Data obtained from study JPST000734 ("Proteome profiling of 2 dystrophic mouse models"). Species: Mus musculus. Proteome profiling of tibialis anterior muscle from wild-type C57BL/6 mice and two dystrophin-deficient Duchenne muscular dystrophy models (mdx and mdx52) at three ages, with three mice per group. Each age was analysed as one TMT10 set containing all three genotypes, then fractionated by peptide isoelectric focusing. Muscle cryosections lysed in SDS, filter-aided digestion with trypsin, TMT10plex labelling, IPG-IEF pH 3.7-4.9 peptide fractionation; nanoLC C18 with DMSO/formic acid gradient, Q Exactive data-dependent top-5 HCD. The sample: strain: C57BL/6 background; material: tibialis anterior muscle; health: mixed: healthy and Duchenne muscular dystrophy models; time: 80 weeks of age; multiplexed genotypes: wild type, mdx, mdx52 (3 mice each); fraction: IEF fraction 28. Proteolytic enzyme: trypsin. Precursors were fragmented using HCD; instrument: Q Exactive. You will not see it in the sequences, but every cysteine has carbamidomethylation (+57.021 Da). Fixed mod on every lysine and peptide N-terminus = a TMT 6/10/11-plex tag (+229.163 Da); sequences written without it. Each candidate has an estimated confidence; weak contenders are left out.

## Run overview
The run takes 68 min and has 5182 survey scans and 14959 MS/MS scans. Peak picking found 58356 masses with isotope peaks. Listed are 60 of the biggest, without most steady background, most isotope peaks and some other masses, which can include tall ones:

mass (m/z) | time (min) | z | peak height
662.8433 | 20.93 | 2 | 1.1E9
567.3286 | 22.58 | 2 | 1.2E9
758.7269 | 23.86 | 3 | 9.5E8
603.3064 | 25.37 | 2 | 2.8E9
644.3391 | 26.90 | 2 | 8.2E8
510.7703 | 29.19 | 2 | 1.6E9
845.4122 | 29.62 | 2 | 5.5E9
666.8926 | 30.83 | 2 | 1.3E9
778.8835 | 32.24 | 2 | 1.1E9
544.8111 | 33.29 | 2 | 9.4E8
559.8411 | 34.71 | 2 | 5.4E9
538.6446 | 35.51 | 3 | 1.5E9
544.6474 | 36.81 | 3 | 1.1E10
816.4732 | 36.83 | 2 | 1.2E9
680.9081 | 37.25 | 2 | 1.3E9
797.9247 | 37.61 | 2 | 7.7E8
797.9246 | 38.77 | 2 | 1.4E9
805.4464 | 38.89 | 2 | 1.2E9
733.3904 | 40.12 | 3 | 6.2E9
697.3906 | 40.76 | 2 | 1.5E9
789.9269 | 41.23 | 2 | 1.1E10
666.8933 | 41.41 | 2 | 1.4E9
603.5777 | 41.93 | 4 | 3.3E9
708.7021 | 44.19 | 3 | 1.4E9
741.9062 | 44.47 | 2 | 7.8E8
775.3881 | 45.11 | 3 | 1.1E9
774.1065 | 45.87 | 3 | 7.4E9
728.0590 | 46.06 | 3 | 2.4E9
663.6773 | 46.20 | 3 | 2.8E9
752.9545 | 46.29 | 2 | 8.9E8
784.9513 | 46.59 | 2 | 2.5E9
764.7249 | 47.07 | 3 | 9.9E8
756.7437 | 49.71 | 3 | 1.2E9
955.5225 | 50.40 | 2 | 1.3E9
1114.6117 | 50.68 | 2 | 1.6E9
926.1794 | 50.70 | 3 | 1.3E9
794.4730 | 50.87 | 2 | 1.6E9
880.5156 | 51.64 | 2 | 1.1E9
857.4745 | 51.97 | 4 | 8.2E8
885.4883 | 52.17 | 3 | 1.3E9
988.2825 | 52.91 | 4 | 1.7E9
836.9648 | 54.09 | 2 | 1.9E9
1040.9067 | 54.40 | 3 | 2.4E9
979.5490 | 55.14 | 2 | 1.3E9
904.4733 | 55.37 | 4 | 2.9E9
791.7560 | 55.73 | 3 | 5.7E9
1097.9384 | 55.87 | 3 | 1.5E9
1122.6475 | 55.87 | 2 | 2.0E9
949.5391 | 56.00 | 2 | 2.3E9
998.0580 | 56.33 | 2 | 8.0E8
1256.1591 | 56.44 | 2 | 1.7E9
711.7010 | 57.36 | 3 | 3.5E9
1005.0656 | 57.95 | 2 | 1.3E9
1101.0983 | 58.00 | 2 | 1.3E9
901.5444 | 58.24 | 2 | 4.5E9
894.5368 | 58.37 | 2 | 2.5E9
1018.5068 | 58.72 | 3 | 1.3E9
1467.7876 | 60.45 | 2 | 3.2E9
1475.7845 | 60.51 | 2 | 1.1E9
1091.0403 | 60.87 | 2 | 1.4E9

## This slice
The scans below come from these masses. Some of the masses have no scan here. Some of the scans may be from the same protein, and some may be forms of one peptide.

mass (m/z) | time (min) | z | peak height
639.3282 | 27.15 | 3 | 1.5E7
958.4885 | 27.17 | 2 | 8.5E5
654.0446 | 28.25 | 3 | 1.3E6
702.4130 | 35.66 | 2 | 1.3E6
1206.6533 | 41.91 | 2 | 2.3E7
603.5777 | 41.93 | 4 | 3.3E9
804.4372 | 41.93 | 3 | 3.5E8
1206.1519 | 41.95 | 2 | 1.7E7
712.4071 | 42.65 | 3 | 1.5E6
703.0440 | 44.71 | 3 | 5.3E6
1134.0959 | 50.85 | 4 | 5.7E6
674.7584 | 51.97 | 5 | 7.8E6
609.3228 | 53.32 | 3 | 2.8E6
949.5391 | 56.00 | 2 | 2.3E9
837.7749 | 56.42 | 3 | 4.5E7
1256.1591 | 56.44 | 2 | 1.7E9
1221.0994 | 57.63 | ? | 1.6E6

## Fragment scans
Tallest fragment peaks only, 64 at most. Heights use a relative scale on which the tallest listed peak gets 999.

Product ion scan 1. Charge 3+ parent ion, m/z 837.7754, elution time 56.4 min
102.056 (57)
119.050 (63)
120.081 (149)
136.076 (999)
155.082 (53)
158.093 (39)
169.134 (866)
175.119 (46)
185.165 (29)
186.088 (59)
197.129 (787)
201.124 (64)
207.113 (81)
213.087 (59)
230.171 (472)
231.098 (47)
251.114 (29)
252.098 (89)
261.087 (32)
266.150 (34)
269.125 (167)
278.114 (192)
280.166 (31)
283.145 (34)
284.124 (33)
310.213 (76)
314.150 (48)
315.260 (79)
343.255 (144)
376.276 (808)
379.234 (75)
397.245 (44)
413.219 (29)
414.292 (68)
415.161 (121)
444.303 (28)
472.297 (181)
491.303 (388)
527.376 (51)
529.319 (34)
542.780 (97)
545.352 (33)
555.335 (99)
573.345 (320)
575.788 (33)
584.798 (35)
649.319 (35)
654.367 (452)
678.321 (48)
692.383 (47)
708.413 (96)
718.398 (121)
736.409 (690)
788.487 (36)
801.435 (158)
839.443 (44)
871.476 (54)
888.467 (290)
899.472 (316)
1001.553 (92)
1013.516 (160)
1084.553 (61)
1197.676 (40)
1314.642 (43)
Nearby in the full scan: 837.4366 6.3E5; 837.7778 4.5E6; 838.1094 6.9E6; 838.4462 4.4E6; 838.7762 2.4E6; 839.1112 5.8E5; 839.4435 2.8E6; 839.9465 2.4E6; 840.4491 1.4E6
Top candidate: LETYYNATEPVISFYDK (0.99)
Source protein: Adenylate kinase isoenzyme 1 (Ak1, Q9R0Y5)
What each peak is: 102.056 -> E immonium, 120.081 -> F immonium, 136.076 -> Y immonium, 158.093 -> internal-NA-CO, 169.134 -> internal-PV-CO, 186.088 -> internal-NA, 197.129 -> internal-PV, 201.124 -> internal-IS, 213.087 -> internal-ET-H2O, 230.171 -> cleaved tag, 231.098 -> internal-ET, 278.114 -> internal-YN, 310.213 -> internal-PVI, 315.260 -> a1, 343.255 -> b1, 376.276 -> y1, 397.245 -> internal-PVIS, 444.303 -> a2, 472.297 -> b2, 491.303 -> y2, 545.352 -> a3, 555.335 -> b3-H2O, 573.345 -> b3, 654.367 -> y3, 708.413 -> a4, 718.398 -> b4-H2O, 736.409 -> b4, 801.435 -> y4, 871.476 -> a5, 888.467 -> y5, 899.472 -> b5, 1001.553 -> y6, 1013.516 -> b6, 1084.553 -> b7, 1197.676 -> y8, 1314.642 -> b9

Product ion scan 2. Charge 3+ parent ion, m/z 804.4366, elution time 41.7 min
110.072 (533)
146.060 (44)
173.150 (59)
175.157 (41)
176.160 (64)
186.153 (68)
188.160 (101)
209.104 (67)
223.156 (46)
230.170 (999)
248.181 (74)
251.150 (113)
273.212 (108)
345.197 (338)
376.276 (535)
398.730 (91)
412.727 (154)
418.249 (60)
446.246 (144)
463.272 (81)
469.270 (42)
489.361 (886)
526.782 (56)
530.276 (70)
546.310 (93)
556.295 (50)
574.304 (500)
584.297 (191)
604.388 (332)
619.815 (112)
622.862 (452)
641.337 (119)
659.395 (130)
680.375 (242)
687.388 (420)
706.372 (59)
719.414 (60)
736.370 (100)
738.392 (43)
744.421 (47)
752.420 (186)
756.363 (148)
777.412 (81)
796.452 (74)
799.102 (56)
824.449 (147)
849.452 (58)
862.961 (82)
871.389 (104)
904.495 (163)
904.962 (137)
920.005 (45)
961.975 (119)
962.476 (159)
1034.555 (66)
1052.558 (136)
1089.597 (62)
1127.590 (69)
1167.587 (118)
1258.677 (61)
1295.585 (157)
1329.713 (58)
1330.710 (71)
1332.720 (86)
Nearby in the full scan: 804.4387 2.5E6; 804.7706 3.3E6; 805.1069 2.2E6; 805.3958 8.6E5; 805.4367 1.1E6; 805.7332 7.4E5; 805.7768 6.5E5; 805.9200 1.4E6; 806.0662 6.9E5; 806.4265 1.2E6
Top candidate: DTQLHLDDALRGQDDLK (0.99)
Source protein: Myosin-4 (Myh4, Q5SX39)
What each peak is: 110.072 -> H immonium, 223.156 -> internal-LH-CO, 230.170 -> cleaved tag, 251.150 -> internal-LH, 345.197 -> b1, 376.276 -> y1, 412.727 -> b5++, 418.249 -> a2, 446.246 -> b2, 469.270 -> b6++, 489.361 -> y2, 526.782 -> b7++, 546.310 -> a3, 556.295 -> b3-H2O, 574.304 -> b3, 584.297 -> b8++, 604.388 -> y3, 619.815 -> b9++, 622.862 -> y9++, 659.395 -> a4, 680.375 -> y10++, 687.388 -> b4, 719.414 -> y4, 796.452 -> a5, 824.449 -> b5, 862.961 -> y13++, 904.495 -> y6, 961.975 -> b15++, 962.476 -> b15++ iso1, 1034.555 -> b7-H2O, 1052.558 -> b7, 1167.587 -> b8

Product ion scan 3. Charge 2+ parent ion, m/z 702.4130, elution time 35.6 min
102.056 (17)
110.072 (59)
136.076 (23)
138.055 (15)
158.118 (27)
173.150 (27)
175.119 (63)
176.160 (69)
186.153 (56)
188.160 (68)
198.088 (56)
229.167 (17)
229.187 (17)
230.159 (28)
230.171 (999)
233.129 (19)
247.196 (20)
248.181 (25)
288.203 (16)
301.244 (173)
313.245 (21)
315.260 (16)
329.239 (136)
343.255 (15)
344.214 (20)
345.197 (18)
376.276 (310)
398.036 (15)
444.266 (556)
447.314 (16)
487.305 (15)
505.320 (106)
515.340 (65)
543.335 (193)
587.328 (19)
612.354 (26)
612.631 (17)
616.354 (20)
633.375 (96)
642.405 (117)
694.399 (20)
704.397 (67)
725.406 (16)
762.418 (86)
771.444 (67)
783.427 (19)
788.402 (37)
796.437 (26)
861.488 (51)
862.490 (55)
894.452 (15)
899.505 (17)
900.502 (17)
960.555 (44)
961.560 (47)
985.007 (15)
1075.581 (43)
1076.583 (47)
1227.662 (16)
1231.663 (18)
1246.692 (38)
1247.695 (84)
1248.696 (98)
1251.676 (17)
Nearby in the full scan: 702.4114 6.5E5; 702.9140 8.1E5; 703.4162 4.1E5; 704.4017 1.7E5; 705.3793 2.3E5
Top candidate: VN(+0.98)VVEQEK (0.99)
Source protein: Alpha-enolase (Eno1, P17182)
What each peak is: 102.056 -> E immonium, 230.171 -> cleaved tag, 301.244 -> a1, 329.239 -> b1, 376.276 -> y1, 444.266 -> b2, 487.305 -> y2-H2O, 505.320 -> y2, 515.340 -> a3, 543.335 -> b3, 616.354 -> y3-NH3, 633.375 -> y3, 642.405 -> b4, 762.418 -> y4, 771.444 -> b5, 861.488 -> y5, 862.490 -> y5 iso1, 899.505 -> b6, 900.502 -> b6 iso1, 960.555 -> y6, 961.560 -> y6 iso1, 1075.581 -> y7, 1076.583 -> y7 iso1

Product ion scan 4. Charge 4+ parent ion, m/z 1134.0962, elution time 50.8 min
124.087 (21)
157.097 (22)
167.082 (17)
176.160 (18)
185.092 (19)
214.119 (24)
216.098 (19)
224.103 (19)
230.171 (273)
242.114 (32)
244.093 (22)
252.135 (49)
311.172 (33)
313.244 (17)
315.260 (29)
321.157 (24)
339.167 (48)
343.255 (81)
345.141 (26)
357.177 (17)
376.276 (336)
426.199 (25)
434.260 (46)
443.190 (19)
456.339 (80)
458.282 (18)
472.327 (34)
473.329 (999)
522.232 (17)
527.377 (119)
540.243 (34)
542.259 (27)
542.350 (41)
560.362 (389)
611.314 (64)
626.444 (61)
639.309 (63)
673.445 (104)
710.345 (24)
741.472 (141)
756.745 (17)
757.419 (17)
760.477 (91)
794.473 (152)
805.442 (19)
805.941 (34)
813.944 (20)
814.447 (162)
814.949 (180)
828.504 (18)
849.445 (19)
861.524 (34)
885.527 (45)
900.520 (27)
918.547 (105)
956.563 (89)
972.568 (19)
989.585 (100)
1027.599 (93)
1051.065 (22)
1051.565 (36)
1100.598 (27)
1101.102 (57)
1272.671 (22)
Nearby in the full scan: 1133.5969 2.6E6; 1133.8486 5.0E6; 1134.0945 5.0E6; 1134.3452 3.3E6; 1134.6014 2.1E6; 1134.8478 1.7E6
Top candidate: LLAVDSGAAPSDDKGSSAVTNELCSPPGSSNVAGTSLSPK selected as M+2 (0.98)
Source protein: Nascent polypeptide-associated complex subunit alpha, muscle-specific form (Naca, P70670)
What each peak is: 157.097 -> internal-PS-CO, 167.082 -> internal-PS-H2O, 185.092 -> internal-PS, 214.119 -> internal-NV, 216.098 -> internal-TN, 224.103 -> internal-PGS-H2O, 230.171 -> cleaved tag, 242.114 -> internal-PGS, 244.093 -> internal-NE, 252.135 -> internal-PPG, 315.260 -> a1, 339.167 -> internal-SPPG, 343.255 -> b1, 345.141 -> internal-TNE, 357.177 -> internal-NEL, 376.276 -> y1, 426.199 -> internal-PPGSS, 443.190 -> internal-PGSSN, 456.339 -> b2, 473.329 -> y2, 527.377 -> b3, 540.243 -> internal-PPGSSN, 542.259 -> internal-PGSSNV, 542.350 -> y3-H2O, 560.362 -> y3, 626.444 -> b4, 673.445 -> y4, 741.472 -> b5, 760.477 -> y5, 805.442 -> y15-H2O++, 805.941 -> y15-NH3++, 814.447 -> y15++, 814.949 -> y15++ iso1, 828.504 -> b6, 849.445 -> y16-NH3++, 861.524 -> y6, 885.527 -> b7, 918.547 -> y7, 956.563 -> b8, 989.585 -> y8, 1027.599 -> b9, 1051.065 -> b18++, 1051.565 -> b18++ iso1, 1100.598 -> b19++, 1101.102 -> b19++ iso1, 1272.671 -> b22++

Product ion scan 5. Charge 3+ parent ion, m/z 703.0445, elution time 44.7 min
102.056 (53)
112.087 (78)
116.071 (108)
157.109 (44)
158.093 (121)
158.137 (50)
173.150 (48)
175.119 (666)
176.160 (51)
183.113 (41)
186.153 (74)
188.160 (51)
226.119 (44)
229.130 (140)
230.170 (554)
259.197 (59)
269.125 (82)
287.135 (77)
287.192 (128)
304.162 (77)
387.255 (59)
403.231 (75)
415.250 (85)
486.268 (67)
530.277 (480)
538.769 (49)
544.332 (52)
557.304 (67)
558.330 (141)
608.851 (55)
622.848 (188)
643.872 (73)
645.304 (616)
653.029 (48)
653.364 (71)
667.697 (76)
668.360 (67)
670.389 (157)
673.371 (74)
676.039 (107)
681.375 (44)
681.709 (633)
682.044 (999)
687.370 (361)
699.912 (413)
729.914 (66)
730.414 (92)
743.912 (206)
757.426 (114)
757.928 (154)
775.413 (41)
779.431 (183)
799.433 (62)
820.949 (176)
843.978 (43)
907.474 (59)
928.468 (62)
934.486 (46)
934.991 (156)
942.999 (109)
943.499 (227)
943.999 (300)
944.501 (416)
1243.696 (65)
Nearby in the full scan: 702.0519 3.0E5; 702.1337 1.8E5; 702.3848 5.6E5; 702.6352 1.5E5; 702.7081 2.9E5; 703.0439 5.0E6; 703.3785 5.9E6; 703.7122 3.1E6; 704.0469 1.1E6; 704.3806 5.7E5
Top candidate: GQDDLKEQ(+0.98)LAM(+15.99)VER (0.99)
Source protein: Myosin-4 (Myh4, Q5SX39)
What each peak is: 102.056 -> E immonium, 112.087 -> R-NH3 immonium, 157.109 -> y1-H2O, 158.093 -> y1-NH3, 175.119 -> y1, 230.170 -> cleaved tag, 259.197 -> a1, 287.135 -> y2-NH3, 287.192 -> b1, 304.162 -> y2, 387.255 -> a2, 403.231 -> y3, 415.250 -> b2, 486.268 -> y4-CH4SO, 530.277 -> b3, 557.304 -> y5-CH4SO, 558.330 -> b6++, 622.848 -> b7++, 645.304 -> b4, 670.389 -> y6-CH4SO, 681.709 -> precursor-CH4SO+++, 682.044 -> precursor-CH4SO+++ iso1, 687.370 -> b8++, 743.912 -> b9++, 779.431 -> b10++, 799.433 -> y7-CH4SO, 928.468 -> y8-CH4SO

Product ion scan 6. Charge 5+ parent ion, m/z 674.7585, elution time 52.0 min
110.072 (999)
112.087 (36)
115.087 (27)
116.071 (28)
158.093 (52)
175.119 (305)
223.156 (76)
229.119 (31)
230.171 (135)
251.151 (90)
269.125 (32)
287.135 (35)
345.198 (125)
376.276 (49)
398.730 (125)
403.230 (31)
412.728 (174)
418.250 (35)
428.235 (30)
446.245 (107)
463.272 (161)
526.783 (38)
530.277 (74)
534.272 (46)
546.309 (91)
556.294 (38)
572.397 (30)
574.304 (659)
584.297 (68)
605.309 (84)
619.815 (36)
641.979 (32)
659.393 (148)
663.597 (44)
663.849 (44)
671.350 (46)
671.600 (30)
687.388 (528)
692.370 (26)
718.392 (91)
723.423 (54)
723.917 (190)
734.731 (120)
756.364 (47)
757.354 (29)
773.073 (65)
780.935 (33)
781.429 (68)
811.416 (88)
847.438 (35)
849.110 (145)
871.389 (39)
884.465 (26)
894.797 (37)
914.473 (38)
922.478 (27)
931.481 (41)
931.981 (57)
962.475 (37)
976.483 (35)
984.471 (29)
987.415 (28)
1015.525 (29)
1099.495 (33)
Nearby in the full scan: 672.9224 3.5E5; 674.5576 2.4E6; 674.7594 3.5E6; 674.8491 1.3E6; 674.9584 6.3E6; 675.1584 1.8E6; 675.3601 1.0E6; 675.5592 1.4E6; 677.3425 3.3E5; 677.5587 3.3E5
Top candidate: DTQLHLDDALRGQDDLKEQ(+0.98)LAMVER selected as M+1 (0.70); DTQLHLDDALRGQ(+0.98)DDLKEQLAMVER selected as M+1 (0.20)
Source protein: Myosin-4 (Myh4, Q5SX39)
What each peak is for the leading candidate: 110.072 -> H immonium, 112.087 -> R-NH3 immonium, 158.093 -> y1-NH3, 175.119 -> y1, 223.156 -> internal-LH-CO, 229.119 -> internal-LD, 230.171 -> cleaved tag, 251.151 -> internal-LH, 287.135 -> y2-NH3, 345.198 -> b1, 403.230 -> y3, 412.728 -> b5++, 418.250 -> a2, 428.235 -> b2-H2O, 446.245 -> b2, 526.783 -> b7++, 534.272 -> y4, 546.309 -> a3, 556.294 -> b3-H2O, 574.304 -> b3, 584.297 -> b8++, 605.309 -> y5, 619.815 -> b9++, 659.393 -> a4, 687.388 -> b4, 718.392 -> y6, 723.917 -> y10++, 734.731 -> y17+++, 773.073 -> y18+++, 781.429 -> y11++, 811.416 -> y19+++, 847.438 -> y7, 849.110 -> y20+++, 884.465 -> b19+++, 894.797 -> y21+++, 922.478 -> y14-H2O++, 931.481 -> y14++, 931.981 -> y14++ iso1, 976.483 -> y8

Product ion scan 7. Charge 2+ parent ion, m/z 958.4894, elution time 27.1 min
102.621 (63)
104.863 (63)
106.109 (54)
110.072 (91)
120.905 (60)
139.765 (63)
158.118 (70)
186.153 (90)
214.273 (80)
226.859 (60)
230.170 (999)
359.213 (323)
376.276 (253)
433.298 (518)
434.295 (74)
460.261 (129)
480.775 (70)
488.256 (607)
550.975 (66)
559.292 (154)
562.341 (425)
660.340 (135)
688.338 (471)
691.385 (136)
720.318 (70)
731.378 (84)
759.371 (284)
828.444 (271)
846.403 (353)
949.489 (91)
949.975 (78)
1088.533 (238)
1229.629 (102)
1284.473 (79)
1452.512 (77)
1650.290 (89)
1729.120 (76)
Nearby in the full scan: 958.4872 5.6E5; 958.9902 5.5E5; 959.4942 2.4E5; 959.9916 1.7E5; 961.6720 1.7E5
Top candidate: EEAEASLEHEEGK (0.99)
Source protein: Myosin-4 (Myh4, Q5SX39) (or a close relative)
What each peak is: 110.072 -> H immonium, 230.170 -> cleaved tag, 359.213 -> b1, 376.276 -> y1, 433.298 -> y2, 460.261 -> a2, 488.256 -> b2, 559.292 -> b3, 562.341 -> y3, 660.340 -> a4, 688.338 -> b4, 691.385 -> y4, 731.378 -> a5, 759.371 -> b5, 828.444 -> y5, 846.403 -> b6, 949.489 -> precursor-H2O++, 949.975 -> precursor-NH3++, 1088.533 -> b8

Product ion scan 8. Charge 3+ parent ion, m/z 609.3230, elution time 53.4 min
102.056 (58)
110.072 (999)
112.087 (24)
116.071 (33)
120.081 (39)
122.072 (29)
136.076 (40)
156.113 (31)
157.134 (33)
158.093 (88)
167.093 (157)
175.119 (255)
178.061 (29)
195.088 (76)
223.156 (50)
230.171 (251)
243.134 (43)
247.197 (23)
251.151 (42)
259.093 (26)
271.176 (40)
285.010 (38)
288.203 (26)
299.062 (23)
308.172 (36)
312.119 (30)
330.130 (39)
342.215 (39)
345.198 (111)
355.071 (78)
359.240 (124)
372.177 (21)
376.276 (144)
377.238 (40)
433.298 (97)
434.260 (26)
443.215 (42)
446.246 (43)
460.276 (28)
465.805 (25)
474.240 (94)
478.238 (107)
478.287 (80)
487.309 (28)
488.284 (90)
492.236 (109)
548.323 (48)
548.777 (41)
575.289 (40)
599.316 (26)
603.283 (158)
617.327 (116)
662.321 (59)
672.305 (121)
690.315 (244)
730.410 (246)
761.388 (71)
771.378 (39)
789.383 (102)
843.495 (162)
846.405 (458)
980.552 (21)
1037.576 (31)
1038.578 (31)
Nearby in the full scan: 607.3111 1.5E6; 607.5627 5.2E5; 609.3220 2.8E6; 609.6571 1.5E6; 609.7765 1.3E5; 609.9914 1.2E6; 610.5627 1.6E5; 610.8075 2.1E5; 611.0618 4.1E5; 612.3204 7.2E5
Top candidate: DEESVGHLLEEALR (0.99)
Source protein: D-ribitol-5-phosphate cytidylyltransferase (Crppa, Q5RJG7)
What each peak is: 102.056 -> E immonium, 110.072 -> H immonium, 112.087 -> R-NH3 immonium, 158.093 -> y1-NH3, 167.093 -> internal-GH-CO, 175.119 -> y1, 195.088 -> internal-GH, 223.156 -> internal-HL-CO, 230.171 -> cleaved tag, 243.134 -> internal-LE, 251.151 -> internal-HL, 259.093 -> internal-EE, 271.176 -> y2-NH3, 288.203 -> y2, 308.172 -> internal-GHL, 312.119 -> internal-EEA-H2O, 330.130 -> internal-EEA, 342.215 -> y3-NH3, 345.198 -> b1, 359.240 -> y3, 372.177 -> internal-LEE, 443.215 -> internal-LEEA, 446.246 -> a2, 474.240 -> b2, 488.284 -> y4, 492.236 -> b7++, 548.777 -> b8++, 575.289 -> a3, 599.316 -> y5-H2O, 603.283 -> b3, 617.327 -> y5, 662.321 -> a4, 672.305 -> b4-H2O, 690.315 -> b4, 730.410 -> y6, 761.388 -> a5, 771.378 -> b5-H2O, 789.383 -> b5, 843.495 -> y7, 846.405 -> b6, 980.552 -> y8, 1037.576 -> y9, 1038.578 -> y9 iso1

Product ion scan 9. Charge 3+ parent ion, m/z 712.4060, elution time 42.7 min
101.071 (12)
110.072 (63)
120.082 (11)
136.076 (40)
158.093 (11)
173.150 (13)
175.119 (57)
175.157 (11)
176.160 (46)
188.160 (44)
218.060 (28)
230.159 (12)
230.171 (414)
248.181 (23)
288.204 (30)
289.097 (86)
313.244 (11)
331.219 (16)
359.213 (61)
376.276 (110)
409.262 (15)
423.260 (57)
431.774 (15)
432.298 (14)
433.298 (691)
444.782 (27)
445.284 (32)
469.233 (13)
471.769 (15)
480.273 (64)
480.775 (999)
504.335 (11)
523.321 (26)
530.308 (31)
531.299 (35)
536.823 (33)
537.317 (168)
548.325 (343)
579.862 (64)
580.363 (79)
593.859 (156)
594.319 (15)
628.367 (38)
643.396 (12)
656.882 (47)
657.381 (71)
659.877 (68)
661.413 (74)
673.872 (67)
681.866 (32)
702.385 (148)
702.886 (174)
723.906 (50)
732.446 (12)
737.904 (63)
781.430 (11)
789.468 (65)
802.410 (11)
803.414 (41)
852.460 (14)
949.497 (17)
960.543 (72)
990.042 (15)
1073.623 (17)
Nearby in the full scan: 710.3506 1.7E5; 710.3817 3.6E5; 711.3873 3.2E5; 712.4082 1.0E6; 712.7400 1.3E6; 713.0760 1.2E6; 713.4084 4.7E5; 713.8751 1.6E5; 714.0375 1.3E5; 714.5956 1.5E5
Top candidate: EKEDLLCGAIN(+0.98)GK (0.99)
Source protein: Cation-independent mannose-6-phosphate receptor (Igf2r, Q07113)
What each peak is: 218.060 -> internal-CG, 230.171 -> cleaved tag, 289.097 -> internal-CGA, 331.219 -> a1, 359.213 -> b1, 376.276 -> y1, 423.260 -> b3++, 433.298 -> y2, 471.769 -> b4-H2O++, 480.775 -> b4++, 531.299 -> y3-NH3, 537.317 -> b5++, 548.325 -> y3, 593.859 -> b6++, 643.396 -> y4-H2O, 661.413 -> y4, 673.872 -> b7++, 702.385 -> b8++, 702.886 -> b8++ iso1, 732.446 -> y5, 737.904 -> b9++, 789.468 -> y6, 949.497 -> y7, 960.543 -> b4, 1073.623 -> b5

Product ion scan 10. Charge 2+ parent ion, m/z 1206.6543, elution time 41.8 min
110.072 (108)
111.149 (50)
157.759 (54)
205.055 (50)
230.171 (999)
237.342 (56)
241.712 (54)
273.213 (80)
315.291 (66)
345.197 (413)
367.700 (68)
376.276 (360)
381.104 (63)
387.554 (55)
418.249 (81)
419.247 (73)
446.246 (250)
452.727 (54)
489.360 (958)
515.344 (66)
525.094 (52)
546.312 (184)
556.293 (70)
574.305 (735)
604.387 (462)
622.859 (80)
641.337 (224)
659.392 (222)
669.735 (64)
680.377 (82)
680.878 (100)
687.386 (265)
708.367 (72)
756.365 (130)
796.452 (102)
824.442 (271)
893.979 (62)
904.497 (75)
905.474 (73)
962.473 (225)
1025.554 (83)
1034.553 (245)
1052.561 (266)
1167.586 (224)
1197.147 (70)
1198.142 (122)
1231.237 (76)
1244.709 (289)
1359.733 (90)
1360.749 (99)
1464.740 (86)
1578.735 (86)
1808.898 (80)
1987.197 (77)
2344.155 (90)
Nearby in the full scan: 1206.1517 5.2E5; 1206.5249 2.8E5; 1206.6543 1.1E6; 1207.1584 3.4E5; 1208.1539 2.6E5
Top candidate: DTQLHLDDALRGQDDLK selected as M+1 (0.99)
Source protein: Myosin-4 (Myh4, Q5SX39)
What each peak is: 110.072 -> H immonium, 230.171 -> cleaved tag, 345.197 -> b1, 376.276 -> y1, 418.249 -> a2, 446.246 -> b2, 489.360 -> y2, 546.312 -> a3, 556.293 -> b3-H2O, 574.305 -> b3, 604.387 -> y3, 622.859 -> y9++, 659.392 -> a4, 680.377 -> y10++, 680.878 -> y10++ iso1, 687.386 -> b4, 796.452 -> a5, 824.442 -> b5, 904.497 -> y6, 1025.554 -> y16-NH3++, 1034.553 -> b7-H2O, 1052.561 -> b7, 1167.586 -> b8, 1197.147 -> precursor-H2O++, 1244.709 -> y9, 1359.733 -> y10

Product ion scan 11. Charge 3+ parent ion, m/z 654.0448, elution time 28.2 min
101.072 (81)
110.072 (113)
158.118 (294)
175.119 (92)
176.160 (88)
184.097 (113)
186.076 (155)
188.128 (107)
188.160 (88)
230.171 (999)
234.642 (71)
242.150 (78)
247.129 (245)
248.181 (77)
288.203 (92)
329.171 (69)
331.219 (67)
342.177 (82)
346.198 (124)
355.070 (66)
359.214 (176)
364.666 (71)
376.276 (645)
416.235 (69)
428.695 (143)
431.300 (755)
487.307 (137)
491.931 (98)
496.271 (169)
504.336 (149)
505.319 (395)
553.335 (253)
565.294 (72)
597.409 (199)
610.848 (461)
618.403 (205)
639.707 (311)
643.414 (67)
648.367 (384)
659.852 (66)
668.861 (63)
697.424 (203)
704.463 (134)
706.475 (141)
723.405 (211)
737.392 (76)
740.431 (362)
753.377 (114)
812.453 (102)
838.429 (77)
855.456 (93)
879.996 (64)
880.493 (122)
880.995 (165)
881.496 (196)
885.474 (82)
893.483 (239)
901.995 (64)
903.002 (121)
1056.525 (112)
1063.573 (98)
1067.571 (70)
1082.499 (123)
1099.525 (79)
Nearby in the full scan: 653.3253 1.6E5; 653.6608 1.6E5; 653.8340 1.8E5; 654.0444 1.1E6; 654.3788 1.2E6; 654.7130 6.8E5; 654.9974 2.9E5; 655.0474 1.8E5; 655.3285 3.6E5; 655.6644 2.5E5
Top candidate: not identified

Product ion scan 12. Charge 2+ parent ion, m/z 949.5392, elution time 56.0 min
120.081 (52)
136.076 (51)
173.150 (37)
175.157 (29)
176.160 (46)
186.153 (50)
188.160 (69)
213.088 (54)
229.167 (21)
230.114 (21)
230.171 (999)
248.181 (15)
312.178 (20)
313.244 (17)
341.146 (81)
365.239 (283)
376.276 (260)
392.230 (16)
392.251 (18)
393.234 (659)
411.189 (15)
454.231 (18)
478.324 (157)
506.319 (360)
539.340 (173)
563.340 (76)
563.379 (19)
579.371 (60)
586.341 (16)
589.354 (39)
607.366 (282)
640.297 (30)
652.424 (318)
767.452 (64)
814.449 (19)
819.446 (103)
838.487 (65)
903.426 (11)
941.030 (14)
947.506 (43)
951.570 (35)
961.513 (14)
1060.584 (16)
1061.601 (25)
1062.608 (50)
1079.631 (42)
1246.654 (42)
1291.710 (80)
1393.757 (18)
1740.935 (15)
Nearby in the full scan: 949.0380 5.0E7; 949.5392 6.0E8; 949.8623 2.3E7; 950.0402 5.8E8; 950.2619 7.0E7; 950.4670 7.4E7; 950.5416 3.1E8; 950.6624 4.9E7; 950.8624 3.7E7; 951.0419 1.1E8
Top candidate: YITPDQLADLYK (0.99)
Source protein: Alpha-enolase (Eno1, P17182)
What each peak is: 136.076 -> Y immonium, 213.088 -> internal-PD, 230.171 -> cleaved tag, 341.146 -> internal-PDQ, 365.239 -> a1, 376.276 -> y1, 393.234 -> b1, 454.231 -> internal-PDQL, 478.324 -> a2, 506.319 -> b2, 539.340 -> y2, 579.371 -> a3, 589.354 -> b3-H2O, 607.366 -> b3, 640.297 -> internal-PDQLAD, 652.424 -> y3, 767.452 -> y4, 819.446 -> b5, 838.487 -> y5, 941.030 -> precursor-NH3++, 947.506 -> b6, 951.570 -> y6, 1060.584 -> b7, 1062.608 -> y7-NH3, 1079.631 -> y7, 1246.654 -> b9, 1291.710 -> y9

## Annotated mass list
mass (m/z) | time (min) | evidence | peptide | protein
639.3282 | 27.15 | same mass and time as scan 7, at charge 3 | EEAEASLEHEEGK | Myh4 (or a close relative)
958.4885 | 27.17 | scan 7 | EEAEASLEHEEGK | Myh4 (or a close relative)
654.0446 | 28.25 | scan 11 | unassigned | -
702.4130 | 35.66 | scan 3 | VN(+0.98)VVEQEK | Eno1
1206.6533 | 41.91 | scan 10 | DTQLHLDDALRGQDDLK selected as M+1 | Myh4
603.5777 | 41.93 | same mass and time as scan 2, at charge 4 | DTQLHLDDALRGQDDLK | Myh4
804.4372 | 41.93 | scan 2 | DTQLHLDDALRGQDDLK | Myh4
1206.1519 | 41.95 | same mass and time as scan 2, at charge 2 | DTQLHLDDALRGQDDLK | Myh4
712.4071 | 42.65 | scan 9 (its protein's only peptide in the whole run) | EKEDLLCGAIN(+0.98)GK | Igf2r (rests on one peptide)
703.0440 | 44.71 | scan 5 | GQDDLKEQ(+0.98)LAM(+15.99)VER | Myh4
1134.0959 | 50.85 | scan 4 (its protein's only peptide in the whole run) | LLAVDSGAAPSDDKGSSAVTNELCSPPGSSNVAGTSLSPK selected as M+2 | Naca (rests on one peptide)
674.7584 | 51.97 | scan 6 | DTQLHLDDALRGQDDLKEQ(+0.98)LAMVER selected as M+1 (uncertain) | Myh4
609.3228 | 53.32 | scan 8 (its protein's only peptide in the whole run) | DEESVGHLLEEALR | Crppa (rests on one peptide)
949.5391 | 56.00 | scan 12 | YITPDQLADLYK | Eno1
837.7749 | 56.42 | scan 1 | LETYYNATEPVISFYDK | Ak1
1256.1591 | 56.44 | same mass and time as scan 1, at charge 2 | LETYYNATEPVISFYDK | Ak1
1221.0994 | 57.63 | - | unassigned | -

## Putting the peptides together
- Scans 2, 5, 6, 7 and 10: 4 peptides of Myosin-4 (Myh4, Q5SX39). These scans cover residues 1549-1561 and 1656-1680 of its 1939 residues. 1 of the peptides could also come from a close relative.
- Scans 3 and 12: 2 peptides of Alpha-enolase (Eno1, P17182). These scans cover residues 82-89 and 270-281 of its 434 residues.